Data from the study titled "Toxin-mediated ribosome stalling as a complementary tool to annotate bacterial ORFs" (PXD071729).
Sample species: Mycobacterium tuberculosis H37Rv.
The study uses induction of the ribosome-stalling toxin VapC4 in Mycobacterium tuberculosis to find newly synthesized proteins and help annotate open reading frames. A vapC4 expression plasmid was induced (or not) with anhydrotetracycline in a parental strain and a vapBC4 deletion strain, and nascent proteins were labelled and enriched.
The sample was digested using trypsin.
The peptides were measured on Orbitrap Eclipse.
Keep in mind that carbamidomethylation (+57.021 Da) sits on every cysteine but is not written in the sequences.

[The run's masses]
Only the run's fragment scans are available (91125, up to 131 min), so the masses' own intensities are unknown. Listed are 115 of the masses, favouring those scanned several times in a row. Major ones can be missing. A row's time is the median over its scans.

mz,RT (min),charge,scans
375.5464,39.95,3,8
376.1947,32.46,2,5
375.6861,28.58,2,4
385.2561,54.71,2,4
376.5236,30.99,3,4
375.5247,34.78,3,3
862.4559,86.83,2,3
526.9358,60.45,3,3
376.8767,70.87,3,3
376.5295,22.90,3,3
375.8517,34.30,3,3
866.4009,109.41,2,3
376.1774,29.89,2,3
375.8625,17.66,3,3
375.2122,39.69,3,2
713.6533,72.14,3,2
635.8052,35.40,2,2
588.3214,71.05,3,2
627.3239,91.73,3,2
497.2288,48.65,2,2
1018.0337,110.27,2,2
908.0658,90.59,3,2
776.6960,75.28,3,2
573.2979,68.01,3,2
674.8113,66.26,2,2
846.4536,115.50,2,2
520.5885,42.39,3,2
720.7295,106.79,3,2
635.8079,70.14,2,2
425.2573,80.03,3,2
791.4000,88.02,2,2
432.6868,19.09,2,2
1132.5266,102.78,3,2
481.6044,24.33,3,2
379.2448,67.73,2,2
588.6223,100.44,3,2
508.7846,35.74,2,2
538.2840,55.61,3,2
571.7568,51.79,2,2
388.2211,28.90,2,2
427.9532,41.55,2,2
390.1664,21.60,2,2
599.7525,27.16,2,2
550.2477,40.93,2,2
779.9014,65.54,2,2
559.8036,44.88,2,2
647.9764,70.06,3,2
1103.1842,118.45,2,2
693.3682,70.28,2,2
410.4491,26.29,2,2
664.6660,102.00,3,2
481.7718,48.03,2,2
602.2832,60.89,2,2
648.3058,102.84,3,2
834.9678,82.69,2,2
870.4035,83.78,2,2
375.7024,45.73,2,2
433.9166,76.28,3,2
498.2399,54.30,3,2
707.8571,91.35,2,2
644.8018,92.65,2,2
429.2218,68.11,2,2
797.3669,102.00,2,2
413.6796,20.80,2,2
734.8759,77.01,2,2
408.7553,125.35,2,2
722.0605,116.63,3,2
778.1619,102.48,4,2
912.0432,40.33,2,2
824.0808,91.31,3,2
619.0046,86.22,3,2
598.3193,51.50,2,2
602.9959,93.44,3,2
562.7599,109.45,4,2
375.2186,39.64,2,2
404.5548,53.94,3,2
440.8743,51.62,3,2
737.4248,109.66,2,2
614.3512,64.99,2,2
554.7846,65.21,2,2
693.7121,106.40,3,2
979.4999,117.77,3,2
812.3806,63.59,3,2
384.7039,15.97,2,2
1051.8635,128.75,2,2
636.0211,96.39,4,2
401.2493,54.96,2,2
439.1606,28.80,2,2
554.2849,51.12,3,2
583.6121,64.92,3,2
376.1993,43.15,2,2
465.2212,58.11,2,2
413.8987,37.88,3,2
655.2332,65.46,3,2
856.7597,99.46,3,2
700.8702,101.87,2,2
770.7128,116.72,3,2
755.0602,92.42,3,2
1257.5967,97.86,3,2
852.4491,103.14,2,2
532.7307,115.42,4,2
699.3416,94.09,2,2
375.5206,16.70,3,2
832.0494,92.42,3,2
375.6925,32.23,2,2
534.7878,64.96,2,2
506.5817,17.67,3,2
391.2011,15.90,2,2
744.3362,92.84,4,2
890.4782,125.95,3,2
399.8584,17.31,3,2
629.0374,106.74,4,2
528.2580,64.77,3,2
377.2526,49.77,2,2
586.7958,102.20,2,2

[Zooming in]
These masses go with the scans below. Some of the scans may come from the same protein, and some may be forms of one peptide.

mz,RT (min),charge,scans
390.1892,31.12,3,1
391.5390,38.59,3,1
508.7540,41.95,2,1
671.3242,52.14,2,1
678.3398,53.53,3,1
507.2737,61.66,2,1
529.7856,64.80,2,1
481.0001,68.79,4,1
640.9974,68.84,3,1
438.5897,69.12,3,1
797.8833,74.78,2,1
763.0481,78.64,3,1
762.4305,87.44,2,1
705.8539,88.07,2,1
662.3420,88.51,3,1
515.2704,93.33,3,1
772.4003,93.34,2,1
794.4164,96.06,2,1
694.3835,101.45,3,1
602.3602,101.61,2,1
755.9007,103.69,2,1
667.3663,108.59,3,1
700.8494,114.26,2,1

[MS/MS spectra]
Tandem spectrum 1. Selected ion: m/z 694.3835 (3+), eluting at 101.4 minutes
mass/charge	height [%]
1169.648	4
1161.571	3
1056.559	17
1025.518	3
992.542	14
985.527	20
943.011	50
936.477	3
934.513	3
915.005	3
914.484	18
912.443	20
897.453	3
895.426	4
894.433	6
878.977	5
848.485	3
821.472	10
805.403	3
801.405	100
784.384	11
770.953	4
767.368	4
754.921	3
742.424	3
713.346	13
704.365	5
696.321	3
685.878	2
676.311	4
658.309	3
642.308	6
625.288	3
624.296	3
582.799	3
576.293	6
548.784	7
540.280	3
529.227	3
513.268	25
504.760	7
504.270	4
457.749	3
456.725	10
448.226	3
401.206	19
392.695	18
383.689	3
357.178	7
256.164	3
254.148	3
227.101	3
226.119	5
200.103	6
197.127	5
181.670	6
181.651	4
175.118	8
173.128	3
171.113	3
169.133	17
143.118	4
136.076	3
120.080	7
Peak labels: 175.118 (y1 +R), 685.878 (y13²⁺), 742.424 (y14²⁺ +L), 770.953 (y15²⁺ +G), 821.472 (y16²⁺ +T), 878.977 (y17²⁺ +D), 914.484 (y18²⁺ +A), 943.011 (y19²⁺ +G), 992.542 (y20²⁺ +V), 197.127 (b2 +PV), 254.148 (b3 +G), 934.513 (y19-NH3²⁺), 169.133 (a2)
Ranked matches:
1. PVGADTGLTAIRDDLIAGVAR (90%)

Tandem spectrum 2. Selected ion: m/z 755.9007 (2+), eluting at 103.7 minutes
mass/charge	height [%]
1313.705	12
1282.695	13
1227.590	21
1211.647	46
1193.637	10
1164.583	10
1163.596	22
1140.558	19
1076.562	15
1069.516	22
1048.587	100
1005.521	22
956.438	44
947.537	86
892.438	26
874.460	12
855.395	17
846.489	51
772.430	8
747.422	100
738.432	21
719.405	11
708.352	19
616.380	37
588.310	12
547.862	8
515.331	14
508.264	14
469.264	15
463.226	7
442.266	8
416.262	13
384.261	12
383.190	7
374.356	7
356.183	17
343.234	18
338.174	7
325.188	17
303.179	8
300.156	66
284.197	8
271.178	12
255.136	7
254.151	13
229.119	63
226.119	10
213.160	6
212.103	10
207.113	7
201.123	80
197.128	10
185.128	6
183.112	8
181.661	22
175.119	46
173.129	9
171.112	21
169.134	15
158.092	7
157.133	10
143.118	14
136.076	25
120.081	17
Peak labels: 175.119 (y1 +R), 303.179 (y2 +Q), 416.262 (y3 +L), 515.331 (y4 +V), 616.380 (y5 +T), 747.422 (y6 +M), 846.489 (y7 +V), 947.537 (y8 +T), 1048.587 (y9 +T), 1211.647 (y10 +Y), 1282.695 (y11 +A), 229.119 (b2 +DL), 300.156 (b3 +A), 158.092 (y1-NH3), 1193.637 (y10-H2O), 201.123 (a2), 157.133 (internal LA-CO), 185.128 (internal LA), 213.160 (internal VL), 136.076 (imm. Y)
Ranked matches:
1. DLAYTTVMTVLQR (99%)
Likely interfering peptide: VALSALTM[Oxidation]AEWFR, charge 2, m/z 755.89; its peaks: 171.112 (b2), 284.197 (b3), 442.266 (b5), 508.264 (y3), 708.352 (y5), 956.438 (y7), 1069.516 (y8), 1140.558 (y9), 1227.590 (y10)

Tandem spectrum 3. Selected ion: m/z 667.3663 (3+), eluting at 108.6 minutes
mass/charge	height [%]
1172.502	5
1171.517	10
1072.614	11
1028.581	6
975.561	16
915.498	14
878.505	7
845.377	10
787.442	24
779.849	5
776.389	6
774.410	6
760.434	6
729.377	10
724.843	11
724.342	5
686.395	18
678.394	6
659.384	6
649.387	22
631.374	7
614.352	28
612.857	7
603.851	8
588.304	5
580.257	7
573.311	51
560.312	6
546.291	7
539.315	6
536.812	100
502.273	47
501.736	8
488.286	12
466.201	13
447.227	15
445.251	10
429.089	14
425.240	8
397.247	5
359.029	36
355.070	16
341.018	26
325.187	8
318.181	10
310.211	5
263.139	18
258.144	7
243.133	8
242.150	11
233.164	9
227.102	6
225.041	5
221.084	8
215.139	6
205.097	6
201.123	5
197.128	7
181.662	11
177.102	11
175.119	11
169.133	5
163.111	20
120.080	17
Peak labels: 175.119 (y1 +R), 445.251 (y5), 502.273 (y6 +G), 573.311 (y7 +A), 686.395 (y8 +L), 787.442 (y9 +T), 915.498 (y10 +Q), 1028.581 (y11 +L), 612.857 (y13²⁺ +PV), 205.097 (b2 +GF), 318.181 (b3 +L), 447.227 (b4 +E), 546.291 (b5 +V), 776.389 (b7 +ET), 603.851 (y13-H2O²⁺), 177.102 (a2), 242.150 (internal LAG), 310.211 (internal PVL), 539.315 (internal PVLQT), 120.080 (imm. F)
Ranked matches:
1. GFLEVETPVLQTLAGGAAAR (99%)

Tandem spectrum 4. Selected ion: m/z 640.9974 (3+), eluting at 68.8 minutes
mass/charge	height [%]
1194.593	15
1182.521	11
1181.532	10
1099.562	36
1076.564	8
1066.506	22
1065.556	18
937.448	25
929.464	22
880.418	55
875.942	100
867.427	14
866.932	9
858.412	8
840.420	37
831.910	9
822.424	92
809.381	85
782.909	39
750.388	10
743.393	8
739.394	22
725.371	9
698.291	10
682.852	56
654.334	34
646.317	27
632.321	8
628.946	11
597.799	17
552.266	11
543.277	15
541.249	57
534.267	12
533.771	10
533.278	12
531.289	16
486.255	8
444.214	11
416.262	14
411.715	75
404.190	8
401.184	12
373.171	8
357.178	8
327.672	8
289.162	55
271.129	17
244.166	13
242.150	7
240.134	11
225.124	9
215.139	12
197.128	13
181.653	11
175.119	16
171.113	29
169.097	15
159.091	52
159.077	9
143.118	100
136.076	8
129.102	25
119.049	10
Peak labels: 175.119 (y1 +R), 289.162 (y2 +N), 404.190 (y3 +D), 541.249 (y4 +H), 271.129 (y4²⁺), 654.334 (y5 +I), 327.672 (y5²⁺), 725.371 (y6 +A), 822.424 (y7 +P), 411.715 (y7²⁺), 937.448 (y8 +D), 1065.556 (y9 +K), 533.278 (y9²⁺), 1194.593 (y10 +E), 597.799 (y10²⁺), 682.852 (y12²⁺ +GL), 739.394 (y13²⁺ +L), 782.909 (y14²⁺ +S), 840.420 (y15²⁺ +D), 875.942 (y16²⁺ +A), 171.113 (b2 +GI), 242.150 (b3 +A), 357.178 (b4 +D), 444.214 (b5 +S), 1099.562 (b11), 831.910 (y15-NH3²⁺), 866.932 (y16-H2O²⁺), 867.427 (y16-NH3²⁺), 143.118 (a2), 169.097 (internal PA), 373.171 (internal EKD), 486.255 (internal LEKD), 534.267 (internal PAIHD)
Ranked matches:
1. GIADSLGLEKDPAIHDNR (99%)
Likely interfering peptide: VDWAYDDAVAR, charge 2, m/z 640.80; its peaks: 401.184 (b3), 416.262 (y4), 531.289 (y5), 646.317 (y6), 809.381 (y7), 880.418 (y8), 1066.506 (y9), 1181.532 (y10)

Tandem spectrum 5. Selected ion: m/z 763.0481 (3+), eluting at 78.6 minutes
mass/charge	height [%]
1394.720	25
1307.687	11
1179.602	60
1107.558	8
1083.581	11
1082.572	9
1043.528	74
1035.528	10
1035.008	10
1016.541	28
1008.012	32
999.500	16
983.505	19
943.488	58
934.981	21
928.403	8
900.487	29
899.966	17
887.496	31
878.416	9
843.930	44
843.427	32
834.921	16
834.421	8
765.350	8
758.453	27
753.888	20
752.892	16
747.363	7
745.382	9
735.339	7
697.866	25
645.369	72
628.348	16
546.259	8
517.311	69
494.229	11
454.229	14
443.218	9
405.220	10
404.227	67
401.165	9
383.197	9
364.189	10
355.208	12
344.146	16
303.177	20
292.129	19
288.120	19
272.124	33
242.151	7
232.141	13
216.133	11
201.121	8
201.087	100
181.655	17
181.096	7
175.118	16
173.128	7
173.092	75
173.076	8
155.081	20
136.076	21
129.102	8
Peak labels: nothing assigned
Ranked matches: no reliable match

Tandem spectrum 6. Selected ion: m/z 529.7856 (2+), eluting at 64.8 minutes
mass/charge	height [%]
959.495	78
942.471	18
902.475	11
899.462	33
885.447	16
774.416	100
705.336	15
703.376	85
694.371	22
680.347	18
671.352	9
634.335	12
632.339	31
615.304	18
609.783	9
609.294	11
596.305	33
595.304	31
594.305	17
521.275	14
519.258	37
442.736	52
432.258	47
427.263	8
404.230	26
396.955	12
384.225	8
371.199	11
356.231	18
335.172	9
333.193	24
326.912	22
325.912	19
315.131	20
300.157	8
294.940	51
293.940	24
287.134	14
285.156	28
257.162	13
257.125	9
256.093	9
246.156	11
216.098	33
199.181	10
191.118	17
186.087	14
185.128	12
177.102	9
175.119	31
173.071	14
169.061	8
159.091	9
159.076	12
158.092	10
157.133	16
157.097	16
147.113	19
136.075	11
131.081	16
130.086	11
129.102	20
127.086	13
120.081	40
Peak labels: 147.113 (y1 +K), 333.193 (y2 +W), 404.230 (y3 +A), 519.258 (y4 +D), 632.339 (y5 +L), 703.376 (y6 +A), 774.416 (y7 +A), 902.475 (y8 +Q), 959.495 (y9 +G), 157.097 (b2 +VG), 285.156 (b3 +Q), 130.086 (y1-NH3), 885.447 (y8-NH3), 442.736 (y8-H2O²⁺), 942.471 (y9-NH3), 129.102 (a2), 257.162 (a3), 521.275 (prec-NH3²⁺), 157.133 (internal AL-CO), 158.092 (internal GQ-CO), 185.128 (internal AL), 186.087 (internal GQ), 257.125 (internal GQA), 300.157 (internal ALD), 384.225 (internal QAAL), 159.091 (imm. W)
Ranked matches:
1. VGQAALDAWK (99%)

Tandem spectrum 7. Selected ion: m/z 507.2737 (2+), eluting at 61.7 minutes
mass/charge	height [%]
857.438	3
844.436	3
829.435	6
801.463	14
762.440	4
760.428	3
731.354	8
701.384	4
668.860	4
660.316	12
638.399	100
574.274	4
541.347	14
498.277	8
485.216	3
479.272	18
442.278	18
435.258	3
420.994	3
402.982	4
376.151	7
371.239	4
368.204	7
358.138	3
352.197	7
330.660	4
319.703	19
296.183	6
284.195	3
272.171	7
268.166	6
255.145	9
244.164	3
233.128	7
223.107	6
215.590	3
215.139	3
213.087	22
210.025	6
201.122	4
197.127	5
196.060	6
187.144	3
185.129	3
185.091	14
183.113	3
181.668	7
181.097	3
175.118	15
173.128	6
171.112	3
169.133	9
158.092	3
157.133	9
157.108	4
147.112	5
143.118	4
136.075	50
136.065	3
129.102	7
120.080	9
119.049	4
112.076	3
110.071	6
Peak labels: 175.118 (y1 +R), 272.171 (y2 +P), 371.239 (y3 +V), 442.278 (y4 +A), 541.347 (y5 +V), 638.399 (y6 +P), 319.703 (y6²⁺), 801.463 (y7 +Y), 213.087 (b2 +DP), 376.151 (b3 +Y), 157.108 (y1-H2O), 158.092 (y1-NH3), 255.145 (y2-NH3), 358.138 (b3-H2O), 185.091 (a2), 143.118 (internal VA-CO), 169.133 (internal PV-CO), 171.112 (internal VA), 197.127 (internal PV), 268.166 (internal PVA), 136.075 (imm. Y)
Ranked matches:
1. DPYPVAVPR (99%)

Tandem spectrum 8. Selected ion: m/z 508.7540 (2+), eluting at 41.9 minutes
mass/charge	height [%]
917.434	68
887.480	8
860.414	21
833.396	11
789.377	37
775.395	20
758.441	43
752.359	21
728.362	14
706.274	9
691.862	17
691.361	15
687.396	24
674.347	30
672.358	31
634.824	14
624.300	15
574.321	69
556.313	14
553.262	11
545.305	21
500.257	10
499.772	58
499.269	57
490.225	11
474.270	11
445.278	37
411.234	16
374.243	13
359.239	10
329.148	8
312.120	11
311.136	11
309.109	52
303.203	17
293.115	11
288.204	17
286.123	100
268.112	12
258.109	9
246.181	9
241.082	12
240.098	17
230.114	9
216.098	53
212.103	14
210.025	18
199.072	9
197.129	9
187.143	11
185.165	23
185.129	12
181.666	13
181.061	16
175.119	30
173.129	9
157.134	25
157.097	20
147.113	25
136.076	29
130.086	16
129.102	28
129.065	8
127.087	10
Peak labels: 175.119 (y1 +R), 288.204 (y2 +L), 359.239 (y3 +A), 474.270 (y4 +D), 545.305 (y5 +A), 674.347 (y6 +E), 789.377 (y7 +D), 860.414 (y8 +A), 917.434 (y9 +G), 157.097 (b2 +VG), 129.102 (a2)
Ranked matches:
1. VGADEADALR (99%)
Likely interfering peptide: QEALEAAGVK, charge 2, m/z 508.28; its peaks: 147.113 (y1), 246.181 (y2), 258.109 (b2), 303.203 (y3), 329.148 (b3), 374.243 (y4), 445.278 (y5), 574.321 (y6), 758.441 (y8), 887.480 (y9)

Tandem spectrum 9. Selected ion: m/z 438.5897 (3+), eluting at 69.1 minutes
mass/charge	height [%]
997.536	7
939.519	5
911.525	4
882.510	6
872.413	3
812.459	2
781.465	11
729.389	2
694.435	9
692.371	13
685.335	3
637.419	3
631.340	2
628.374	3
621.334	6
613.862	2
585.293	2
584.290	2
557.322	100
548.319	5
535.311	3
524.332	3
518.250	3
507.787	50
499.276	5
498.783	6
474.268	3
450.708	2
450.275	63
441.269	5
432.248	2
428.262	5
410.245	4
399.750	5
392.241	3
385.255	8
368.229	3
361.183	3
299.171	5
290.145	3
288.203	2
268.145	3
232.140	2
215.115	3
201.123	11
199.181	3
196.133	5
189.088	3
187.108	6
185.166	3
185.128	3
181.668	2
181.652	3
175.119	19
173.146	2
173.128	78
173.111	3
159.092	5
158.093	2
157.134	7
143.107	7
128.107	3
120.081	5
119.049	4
Peak labels: 175.119 (y1 +R), 288.203 (y2 +L), 385.255 (y3 +P), 399.750 (y7²⁺), 450.275 (y8²⁺ +T), 507.787 (y9²⁺ +D), 557.322 (y10²⁺ +V), 613.862 (y11²⁺ +L), 201.123 (b2 +SL), 158.093 (y1-NH3), 368.229 (y3-NH3), 524.332 (y4-NH3), 637.419 (y5-NH3), 694.435 (y6-NH3), 781.465 (y7-NH3), 882.510 (y8-NH3), 441.269 (y8-H2O²⁺), 997.536 (y9-NH3), 498.783 (y9-H2O²⁺), 499.276 (y9-NH3²⁺), 548.319 (y10-H2O²⁺), 585.293 (b6-H2O), 173.128 (a2), 189.088 (internal TS)
Ranked matches:
1. SLVDTSGLRPLR (99%)
Likely interfering peptide: ALAFIEGR, charge 2, m/z 438.75; its peaks: 185.128 (b2), 232.140 (y2), 361.183 (y3), 474.268 (y4), 621.334 (y5), 692.371 (y6)

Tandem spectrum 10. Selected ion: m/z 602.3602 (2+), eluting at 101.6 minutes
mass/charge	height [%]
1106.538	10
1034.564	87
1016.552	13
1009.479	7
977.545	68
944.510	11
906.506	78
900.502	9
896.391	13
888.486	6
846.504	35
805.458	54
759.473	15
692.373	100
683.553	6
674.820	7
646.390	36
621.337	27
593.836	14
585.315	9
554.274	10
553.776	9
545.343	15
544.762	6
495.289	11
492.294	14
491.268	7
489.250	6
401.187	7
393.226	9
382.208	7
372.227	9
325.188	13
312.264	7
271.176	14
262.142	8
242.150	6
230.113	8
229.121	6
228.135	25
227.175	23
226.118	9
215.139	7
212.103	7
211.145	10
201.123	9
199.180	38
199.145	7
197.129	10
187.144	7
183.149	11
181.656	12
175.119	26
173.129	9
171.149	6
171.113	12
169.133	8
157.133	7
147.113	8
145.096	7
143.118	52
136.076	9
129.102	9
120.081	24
Peak labels: 175.119 (y1 +R), 545.343 (y5), 646.390 (y6 +T), 759.473 (y7 +L), 846.504 (y8 +S), 977.545 (y9 +M), 227.175 (b2 +LL), 271.176 (y2-NH3), 199.180 (a2)
Ranked matches:
1. LLMSLTGLSIR (99%)
Likely interfering peptide: GIGATIAEVFAR, charge 2, m/z 602.84; its peaks: 171.113 (b2), 228.135 (b3), 393.226 (y3), 492.294 (y4), 621.337 (y5), 692.373 (y6), 805.458 (y7), 906.506 (y8), 1034.564 (y10)

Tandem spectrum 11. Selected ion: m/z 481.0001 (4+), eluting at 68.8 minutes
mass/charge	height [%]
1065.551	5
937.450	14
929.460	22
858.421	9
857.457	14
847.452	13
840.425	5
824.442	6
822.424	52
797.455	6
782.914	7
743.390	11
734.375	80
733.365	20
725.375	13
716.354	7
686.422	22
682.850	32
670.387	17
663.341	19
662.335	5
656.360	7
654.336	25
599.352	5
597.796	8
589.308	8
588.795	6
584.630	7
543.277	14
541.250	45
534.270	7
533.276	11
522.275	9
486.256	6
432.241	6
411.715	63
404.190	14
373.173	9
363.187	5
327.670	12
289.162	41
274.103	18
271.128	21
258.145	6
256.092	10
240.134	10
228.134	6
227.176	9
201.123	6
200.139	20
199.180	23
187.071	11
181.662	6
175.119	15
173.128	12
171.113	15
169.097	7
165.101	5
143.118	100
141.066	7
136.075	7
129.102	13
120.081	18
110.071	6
Same neutral mass as scan 4, at another charge and at about the same time. The peaks in common include scan 4's y7²⁺, y8, y9, y9²⁺, y10²⁺, y12²⁺, y14²⁺ and y15²⁺.
Peak labels: 175.119 (y1 +R), 289.162 (y2 +N), 404.190 (y3 +D), 541.250 (y4 +H), 271.128 (y4²⁺), 654.336 (y5 +I), 327.670 (y5²⁺), 725.375 (y6 +A), 363.187 (y6²⁺), 822.424 (y7 +P), 411.715 (y7²⁺), 937.450 (y8 +D), 1065.551 (y9 +K), 533.276 (y9²⁺), 597.796 (y10²⁺ +E), 682.850 (y12²⁺ +GL), 782.914 (y14²⁺ +SL), 522.275 (y14³⁺), 840.425 (y15²⁺ +D), 171.113 (b2 +GI), 588.795 (y10-H2O²⁺), 143.118 (a2), 169.097 (internal PA), 173.128 (internal SL-CO), 187.071 (internal AD), 201.123 (internal SL), 240.134 (internal EK-H2O), 256.092 (internal ADS-H2O), 258.145 (internal EK), 274.103 (internal ADS), 373.173 (internal EKD), 486.256 (internal LEKD), 534.270 (internal PAIHD), 110.071 (imm. H)
Ranked matches:
1. GIADSLGLEKDPAIHDNR (99%)

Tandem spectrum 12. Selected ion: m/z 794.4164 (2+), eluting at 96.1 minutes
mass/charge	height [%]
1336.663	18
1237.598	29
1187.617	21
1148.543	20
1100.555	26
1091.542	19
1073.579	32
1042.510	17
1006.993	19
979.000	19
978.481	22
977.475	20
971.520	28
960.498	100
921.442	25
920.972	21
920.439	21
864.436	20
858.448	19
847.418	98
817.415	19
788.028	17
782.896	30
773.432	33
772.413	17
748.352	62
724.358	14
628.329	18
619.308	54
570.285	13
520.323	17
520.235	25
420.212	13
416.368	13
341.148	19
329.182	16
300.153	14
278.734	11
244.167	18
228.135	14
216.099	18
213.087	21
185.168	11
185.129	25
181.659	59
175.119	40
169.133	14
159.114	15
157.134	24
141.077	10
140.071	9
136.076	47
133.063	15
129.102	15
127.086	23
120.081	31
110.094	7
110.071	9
Peak labels: 175.119 (y1 +R), 520.235 (y4 +TED), 619.308 (y5 +V), 748.352 (y6 +E), 847.418 (y7 +V), 960.498 (y8 +L), 1073.579 (y9 +L), 1187.617 (y10 +N), 185.129 (b2 +LA), 300.153 (b3 +D), 628.329 (b6 +TNL), 157.134 (a2), 329.182 (internal TNL)
Ranked matches:
1. LADTNLLVEVTEDR (99%)
Likely interfering peptide: LAAQGEVGPGGGPAGDLYVEVHEQAHDVFVR, charge 4, m/z 794.40; its peaks: 520.323 (y4), 570.285 (b6), 772.413 (y6), 1091.542 (b13), 1237.598 (y10)

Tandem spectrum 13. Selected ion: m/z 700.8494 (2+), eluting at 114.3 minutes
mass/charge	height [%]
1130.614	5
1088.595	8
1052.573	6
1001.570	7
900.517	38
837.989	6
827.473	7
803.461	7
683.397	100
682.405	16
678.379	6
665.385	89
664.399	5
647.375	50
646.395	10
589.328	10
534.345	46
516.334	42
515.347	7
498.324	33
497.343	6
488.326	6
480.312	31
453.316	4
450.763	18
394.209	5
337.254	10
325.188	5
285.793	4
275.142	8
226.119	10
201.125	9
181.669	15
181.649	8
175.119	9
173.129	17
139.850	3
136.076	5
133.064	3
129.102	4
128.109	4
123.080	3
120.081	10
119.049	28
Peak labels: nothing assigned
Ranked matches: not identified

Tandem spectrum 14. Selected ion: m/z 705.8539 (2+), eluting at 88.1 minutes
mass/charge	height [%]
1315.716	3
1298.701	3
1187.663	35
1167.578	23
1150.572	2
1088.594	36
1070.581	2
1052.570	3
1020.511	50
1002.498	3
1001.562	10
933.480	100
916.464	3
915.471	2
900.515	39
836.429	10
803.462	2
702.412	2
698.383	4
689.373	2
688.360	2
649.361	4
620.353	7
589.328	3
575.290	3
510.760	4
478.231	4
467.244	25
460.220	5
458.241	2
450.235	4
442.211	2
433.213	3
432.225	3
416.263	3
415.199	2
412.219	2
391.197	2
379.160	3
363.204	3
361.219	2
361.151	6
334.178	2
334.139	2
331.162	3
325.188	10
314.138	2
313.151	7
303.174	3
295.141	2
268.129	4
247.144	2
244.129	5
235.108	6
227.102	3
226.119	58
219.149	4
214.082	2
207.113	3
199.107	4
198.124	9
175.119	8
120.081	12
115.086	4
Peak labels: 175.119 (y1 +R), 303.174 (y2 +Q), 416.263 (y3 +L), 620.353 (y5 +GF), 836.429 (y7 +ES), 933.480 (y8 +P), 467.244 (y8²⁺), 1020.511 (y9 +S), 510.760 (y9²⁺), 1167.578 (y10 +F), 244.129 (b3 +GSV), 391.197 (b4 +F), 478.231 (b5 +S), 689.373 (y6-H2O), 915.471 (y8-H2O), 458.241 (y8-H2O²⁺), 1002.498 (y9-H2O), 226.119 (b3-H2O), 460.220 (b5-H2O), 363.204 (a4), 450.235 (a5), 199.107 (internal PE-CO), 207.113 (internal FS-CO), 219.149 (internal VF-CO), 227.102 (internal PE), 235.108 (internal FS), 247.144 (internal VF), 314.138 (internal SPE), 334.178 (internal SVF), 120.081 (imm. F)
Ranked matches:
1. GSVFSPESGFLQR (99%)

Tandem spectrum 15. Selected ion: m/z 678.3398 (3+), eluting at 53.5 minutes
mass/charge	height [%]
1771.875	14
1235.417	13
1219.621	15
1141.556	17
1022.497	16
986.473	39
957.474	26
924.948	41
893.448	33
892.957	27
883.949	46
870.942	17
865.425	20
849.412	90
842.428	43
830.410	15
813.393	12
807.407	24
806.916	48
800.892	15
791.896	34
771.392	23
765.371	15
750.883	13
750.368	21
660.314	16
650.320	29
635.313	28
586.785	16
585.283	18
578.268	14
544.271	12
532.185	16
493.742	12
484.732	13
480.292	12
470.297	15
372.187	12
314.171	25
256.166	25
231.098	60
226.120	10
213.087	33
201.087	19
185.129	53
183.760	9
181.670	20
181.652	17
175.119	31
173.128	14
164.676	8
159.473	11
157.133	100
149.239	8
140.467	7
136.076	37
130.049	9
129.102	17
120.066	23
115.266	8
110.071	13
Peak labels: 120.066 (y1 +T), 1141.556 (y12), 924.948 (y19²⁺), 185.129 (b2 +AL), 256.166 (b3 +A), 1219.621 (b12), 771.392 (b16²⁺), 806.916 (b17²⁺ +A), 842.428 (b18²⁺ +A), 892.957 (b19²⁺ +T), 957.474 (b20²⁺ +E), 231.098 (y2-H2O), 650.320 (b13-NH3²⁺), 883.949 (b19-H2O²⁺), 157.133 (a2), 201.087 (internal AE), 226.120 (internal PAG), 314.171 (internal LAE), 110.071 (imm. H)
Ranked matches:
1. ALAELEAGHGNRPPAGAATET (90%)

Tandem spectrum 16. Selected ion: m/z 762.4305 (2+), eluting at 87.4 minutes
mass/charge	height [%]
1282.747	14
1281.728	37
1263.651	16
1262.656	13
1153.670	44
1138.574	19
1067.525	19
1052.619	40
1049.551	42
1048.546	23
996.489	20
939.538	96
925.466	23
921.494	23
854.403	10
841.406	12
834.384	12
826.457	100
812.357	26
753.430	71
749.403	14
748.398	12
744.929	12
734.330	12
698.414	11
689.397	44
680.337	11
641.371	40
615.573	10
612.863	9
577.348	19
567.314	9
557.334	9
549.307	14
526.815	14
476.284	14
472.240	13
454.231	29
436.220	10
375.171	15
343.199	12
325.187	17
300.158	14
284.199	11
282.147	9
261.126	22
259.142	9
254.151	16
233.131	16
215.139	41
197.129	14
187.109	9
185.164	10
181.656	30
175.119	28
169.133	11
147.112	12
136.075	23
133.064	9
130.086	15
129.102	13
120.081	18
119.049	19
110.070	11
Peak labels: 175.119 (y1 +R), 476.284 (y4 +ITS), 689.397 (y6 +NV), 826.457 (y7 +H), 939.538 (y8 +I), 1052.619 (y9 +I), 526.815 (y9²⁺), 1153.670 (y10 +T), 577.348 (y10²⁺), 612.863 (y11²⁺ +A), 1281.728 (y12 +G), 641.371 (y12²⁺), 300.158 (b3 +EIG), 472.240 (b5 +AT), 698.414 (b7 +II), 557.334 (y5-H2O), 282.147 (b3-H2O), 454.231 (b5-H2O), 567.314 (b6-H2O), 215.139 (a2), 753.430 (prec-H2O²⁺), 343.199 (internal IGAT), 110.070 (imm. H)
Ranked matches:
1. EIGATIIHNVITSR (99%)

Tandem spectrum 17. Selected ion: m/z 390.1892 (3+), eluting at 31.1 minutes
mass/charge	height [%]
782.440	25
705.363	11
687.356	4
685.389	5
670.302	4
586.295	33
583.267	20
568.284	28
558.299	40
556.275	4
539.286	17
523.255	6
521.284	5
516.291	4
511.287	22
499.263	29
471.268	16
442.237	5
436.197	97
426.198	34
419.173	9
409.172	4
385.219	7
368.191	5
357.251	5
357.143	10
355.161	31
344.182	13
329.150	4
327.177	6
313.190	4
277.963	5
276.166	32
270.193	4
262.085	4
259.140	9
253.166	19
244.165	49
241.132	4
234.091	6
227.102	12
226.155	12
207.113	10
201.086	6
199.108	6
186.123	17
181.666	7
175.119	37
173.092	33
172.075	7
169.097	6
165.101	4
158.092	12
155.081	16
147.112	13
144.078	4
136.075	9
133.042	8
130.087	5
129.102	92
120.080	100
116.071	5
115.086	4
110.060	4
Peak labels: 175.119 (y1 +R), 276.166 (y2 +T), 436.197 (y3 +C), 583.267 (y4 +F), 670.302 (y5 +S), 270.193 (b2 +IR), 385.219 (b3 +D), 442.237 (b4 +G), 499.263 (b5 +G), 586.295 (b6 +S), 158.092 (y1-NH3), 259.140 (y2-NH3), 419.173 (y3-NH3), 355.161 (y6-H2O²⁺), 253.166 (b2-NH3), 368.191 (b3-NH3), 241.132 (b5-H2O²⁺), 568.284 (b6-H2O), 471.268 (a5), 558.299 (a6), 234.091 (internal CT-CO), 262.085 (internal CT), 120.080 (imm. F), 133.042 (imm. C(cam))
Ranked matches:
1. IRDGGSFCTR (99%)

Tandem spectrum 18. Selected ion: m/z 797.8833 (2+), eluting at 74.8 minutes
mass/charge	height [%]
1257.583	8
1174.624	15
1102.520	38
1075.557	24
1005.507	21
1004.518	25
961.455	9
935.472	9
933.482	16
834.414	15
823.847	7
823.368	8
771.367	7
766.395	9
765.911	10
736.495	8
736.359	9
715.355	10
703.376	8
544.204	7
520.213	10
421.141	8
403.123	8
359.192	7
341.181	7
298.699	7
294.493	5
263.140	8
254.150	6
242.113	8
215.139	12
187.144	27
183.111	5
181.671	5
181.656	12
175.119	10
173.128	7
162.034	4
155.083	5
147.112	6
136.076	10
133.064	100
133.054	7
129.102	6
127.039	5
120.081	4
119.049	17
Peak labels: 175.119 (y1 +R), 703.376 (y6), 834.414 (y7 +M), 933.482 (y8 +V), 1004.518 (y9 +A), 1075.557 (y10 +A), 1174.624 (y11 +V), 421.141 (b4)
Ranked matches:
1. SGEM[Oxidation]VAAVMQEGLTR (99%)

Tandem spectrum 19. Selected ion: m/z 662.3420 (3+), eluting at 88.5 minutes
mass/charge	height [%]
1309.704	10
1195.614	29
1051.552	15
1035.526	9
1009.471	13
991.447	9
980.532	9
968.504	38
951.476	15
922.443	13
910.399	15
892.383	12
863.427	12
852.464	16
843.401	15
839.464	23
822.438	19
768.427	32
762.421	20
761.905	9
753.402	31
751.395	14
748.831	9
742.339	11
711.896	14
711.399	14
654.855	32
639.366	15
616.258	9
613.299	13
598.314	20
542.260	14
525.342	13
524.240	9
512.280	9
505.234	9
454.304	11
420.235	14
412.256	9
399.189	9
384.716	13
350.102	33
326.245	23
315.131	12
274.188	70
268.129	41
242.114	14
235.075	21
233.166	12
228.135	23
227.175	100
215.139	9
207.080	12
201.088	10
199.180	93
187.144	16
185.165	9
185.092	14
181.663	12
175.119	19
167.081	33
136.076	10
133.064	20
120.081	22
Peak labels: 175.119 (y1 +R), 274.188 (y2 +V), 639.366 (y5 +HLD), 753.402 (y6 +N), 852.464 (y7 +V), 980.532 (y8 +Q), 1051.552 (y9 +A), 1195.614 (y11 +GS), 598.314 (y11²⁺), 654.855 (y12²⁺ +L), 711.399 (y13²⁺ +L), 235.075 (b2 +M[Oxidation]S), 350.102 (b3 +D), 399.189 (b4-CH4SO), 207.080 (a2), 711.896 (y13²⁺ isotope)
Ranked matches:
1. M[Oxidation]SDLTLLGSAQVNHLDVR (99%)

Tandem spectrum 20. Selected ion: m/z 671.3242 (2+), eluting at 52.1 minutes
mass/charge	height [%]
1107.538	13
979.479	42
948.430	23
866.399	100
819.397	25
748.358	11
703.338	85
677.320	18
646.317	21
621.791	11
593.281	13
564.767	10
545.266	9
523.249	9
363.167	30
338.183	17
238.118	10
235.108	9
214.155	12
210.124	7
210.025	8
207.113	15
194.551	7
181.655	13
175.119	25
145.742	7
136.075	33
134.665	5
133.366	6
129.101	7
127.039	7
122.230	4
Peak labels: 175.119 (y1 +R), 646.317 (y6), 703.338 (y7 +G), 866.399 (y8 +Y), 979.479 (y9 +L), 1107.538 (y10 +Q), 235.108 (b2 +YA), 363.167 (b3 +Q), 545.266 (y10-H2O²⁺), 207.113 (a2), 136.075 (imm. Y)
Ranked matches:
1. YAQLYGPTTGDR (99%)

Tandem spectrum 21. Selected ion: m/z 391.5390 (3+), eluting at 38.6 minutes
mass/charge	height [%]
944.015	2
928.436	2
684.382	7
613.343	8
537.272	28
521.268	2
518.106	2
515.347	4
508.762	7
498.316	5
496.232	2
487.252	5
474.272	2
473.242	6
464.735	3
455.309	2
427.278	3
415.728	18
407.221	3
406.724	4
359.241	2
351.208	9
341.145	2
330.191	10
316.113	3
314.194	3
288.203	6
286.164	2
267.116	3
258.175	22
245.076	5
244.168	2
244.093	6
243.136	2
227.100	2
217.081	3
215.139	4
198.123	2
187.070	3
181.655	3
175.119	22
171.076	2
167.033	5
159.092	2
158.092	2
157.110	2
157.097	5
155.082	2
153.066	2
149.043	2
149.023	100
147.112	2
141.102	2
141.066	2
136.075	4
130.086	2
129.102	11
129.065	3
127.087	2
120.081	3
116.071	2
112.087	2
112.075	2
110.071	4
Relative to scan 8, this peptide measures about 156.10 Da heavier. Shared peaks include that scan's b2 and y1. Moved by the same mass: that scan's y3 to 515.347 (y4 here).
Peak labels: 175.119 (y1 +R), 515.347 (y4 +ALR), 258.175 (y4²⁺), 351.208 (y6²⁺ +AD), 415.728 (y7²⁺ +E), 473.242 (y8²⁺ +D), 508.762 (y9²⁺ +A), 537.272 (y10²⁺ +G), 157.097 (b2 +VG), 157.110 (y1-H2O), 158.092 (y1-NH3), 314.194 (y2-NH3), 427.278 (y3-NH3), 498.316 (y4-NH3), 613.343 (y5-NH3), 684.382 (y6-NH3), 406.724 (y7-H2O²⁺), 407.221 (y7-NH3²⁺), 464.735 (y8-NH3²⁺), 129.102 (a2), 129.065 (internal GA), 187.070 (internal AD), 217.081 (internal DE-CO), 244.093 (internal GAD), 245.076 (internal DE), 316.113 (internal ADE), 112.087 (imm. R-NH3)
Ranked matches:
1. VGADEADALRR (99%)

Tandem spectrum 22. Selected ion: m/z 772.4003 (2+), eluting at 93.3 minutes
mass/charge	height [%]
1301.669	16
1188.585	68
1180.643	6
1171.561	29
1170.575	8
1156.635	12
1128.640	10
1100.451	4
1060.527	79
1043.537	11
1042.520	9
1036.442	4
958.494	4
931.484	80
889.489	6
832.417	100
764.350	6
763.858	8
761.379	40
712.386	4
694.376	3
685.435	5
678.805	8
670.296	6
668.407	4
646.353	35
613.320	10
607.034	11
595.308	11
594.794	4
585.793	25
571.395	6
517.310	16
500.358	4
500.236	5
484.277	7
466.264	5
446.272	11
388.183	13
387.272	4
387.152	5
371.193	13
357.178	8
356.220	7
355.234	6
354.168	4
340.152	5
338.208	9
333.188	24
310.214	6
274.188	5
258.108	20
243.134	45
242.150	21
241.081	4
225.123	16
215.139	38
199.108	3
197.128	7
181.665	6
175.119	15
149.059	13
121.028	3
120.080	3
Peak labels: 175.119 (y1 +R), 333.188 (y3 +GT), 446.272 (y4 +I), 517.310 (y5 +A), 646.353 (y6 +E), 761.379 (y7 +D), 832.417 (y8 +A), 931.484 (y9 +V), 1060.527 (y10 +E), 1188.585 (y11 +Q), 594.794 (y11²⁺), 1301.669 (y12 +I), 243.134 (b2 +EL), 356.220 (b3 +I), 484.277 (b4 +Q), 613.320 (b5 +E), 712.386 (b6 +V), 1042.520 (y10-H2O), 1170.575 (y11-H2O), 1171.561 (y11-NH3), 585.793 (y11-H2O²⁺), 225.123 (b2-H2O), 338.208 (b3-H2O), 466.264 (b4-H2O), 595.308 (b5-H2O), 694.376 (b6-H2O), 215.139 (a2), 242.150 (internal IQ), 258.108 (internal QE), 355.234 (internal LIQ), 357.178 (internal QEV), 371.193 (internal IQE), 387.152 (internal ADEA)
Ranked matches:
1. ELIQEVADEAIGTR (99%)

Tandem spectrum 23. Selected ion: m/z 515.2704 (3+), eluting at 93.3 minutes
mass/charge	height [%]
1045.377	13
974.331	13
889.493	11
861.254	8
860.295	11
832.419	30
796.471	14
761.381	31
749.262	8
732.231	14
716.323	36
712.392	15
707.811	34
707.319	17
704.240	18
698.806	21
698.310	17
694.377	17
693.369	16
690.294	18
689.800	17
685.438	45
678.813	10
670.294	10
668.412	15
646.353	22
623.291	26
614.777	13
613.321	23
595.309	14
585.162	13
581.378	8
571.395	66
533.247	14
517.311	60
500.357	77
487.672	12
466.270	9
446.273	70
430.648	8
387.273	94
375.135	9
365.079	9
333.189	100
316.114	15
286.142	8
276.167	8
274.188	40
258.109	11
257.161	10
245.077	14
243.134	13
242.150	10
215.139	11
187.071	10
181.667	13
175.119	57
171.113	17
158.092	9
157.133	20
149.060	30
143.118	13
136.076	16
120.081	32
Same neutral mass as scan 22, at another charge and at about the same time. Shared peaks include that scan's b6, y1, y3, y4, y5, y6, y7 and y8.
Peak labels: 175.119 (y1 +R), 276.167 (y2 +T), 333.189 (y3 +G), 446.273 (y4 +I), 517.311 (y5 +A), 646.353 (y6 +E), 761.381 (y7 +D), 832.419 (y8 +A), 243.134 (b2 +EL), 613.321 (b5 +IQE), 712.392 (b6 +V), 158.092 (y1-NH3), 466.270 (b4-H2O), 595.309 (b5-H2O), 694.377 (b6-H2O), 215.139 (a2), 242.150 (internal AIG), 286.142 (internal VAD), 316.114 (internal ADE)
Ranked matches:
1. ELIQEVADEAIGTR (99%)

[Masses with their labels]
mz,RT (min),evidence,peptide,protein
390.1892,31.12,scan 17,IRDGGSFCTR,tesB2
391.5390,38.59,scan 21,VGADEADALRR,blaI
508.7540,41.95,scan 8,VGADEADALR,blaI
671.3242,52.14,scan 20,YAQLYGPTTGDR,ureC
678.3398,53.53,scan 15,ALAELEAGHGNRPPAGAATET,blaI
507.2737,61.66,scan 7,DPYPVAVPR,lysS1
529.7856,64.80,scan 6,VGQAALDAWK,lysS1
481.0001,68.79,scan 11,GIADSLGLEKDPAIHDNR,lysS1
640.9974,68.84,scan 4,GIADSLGLEKDPAIHDNR,lysS1
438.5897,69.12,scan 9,SLVDTSGLRPLR,pmmA
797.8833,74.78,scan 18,SGEM[Oxidation]VAAVMQEGLTR,tesB2
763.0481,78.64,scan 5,unknown,-
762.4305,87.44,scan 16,EIGATIIHNVITSR,pmmA
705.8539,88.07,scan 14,GSVFSPESGFLQR,tesB2
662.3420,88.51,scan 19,M[Oxidation]SDLTLLGSAQVNHLDVR,tesB2
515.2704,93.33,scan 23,ELIQEVADEAIGTR,lysS1
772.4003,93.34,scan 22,ELIQEVADEAIGTR,lysS1
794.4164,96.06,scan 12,LADTNLLVEVTEDR,ureC
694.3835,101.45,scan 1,PVGADTGLTAIRDDLIAGVAR,pmmA
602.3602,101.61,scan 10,LLMSLTGLSIR,lysS1
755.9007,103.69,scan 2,DLAYTTVMTVLQR,blaI
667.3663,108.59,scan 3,GFLEVETPVLQTLAGGAAAR,lysS1
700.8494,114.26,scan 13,unknown,-

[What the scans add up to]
- Scans 1, 9 and 16: 3 peptides of Probable phosphomannomutase PmmA (PMM) (Phosphomannose mutase) (pmmA, O86374). These scans cover residues 123-143, 166-177 and 279-292 of its 465 residues.
- Scans 2, 8, 15 and 21: 4 peptides of Transcriptional regulator BlaI (blaI, P9WMJ5). These scans cover residues 39-51 and 107-138 of its 138 residues.
- Scans 3, 4, 6, 7, 10, 11, 22 and 23: 6 peptides of Lysine--tRNA ligase 1 (lysS1, P9WFU9). These scans cover residues 30-38, 99-108, 196-215, 290-303, 347-364 and 482-492 of its 505 residues.
- Scans 12 and 20: 2 peptides of Urease subunit alpha (ureC, P9WFF1). These scans cover residues 9-20 and 23-36 of its 577 residues.
- Scans 14, 17, 18 and 19: 4 peptides of Probable acyl-CoA thioesterase II TesB2 (TEII) (tesB2, I6X4S7). These scans cover residues 19-31, 79-88, 192-209 and 257-271 of its 281 residues.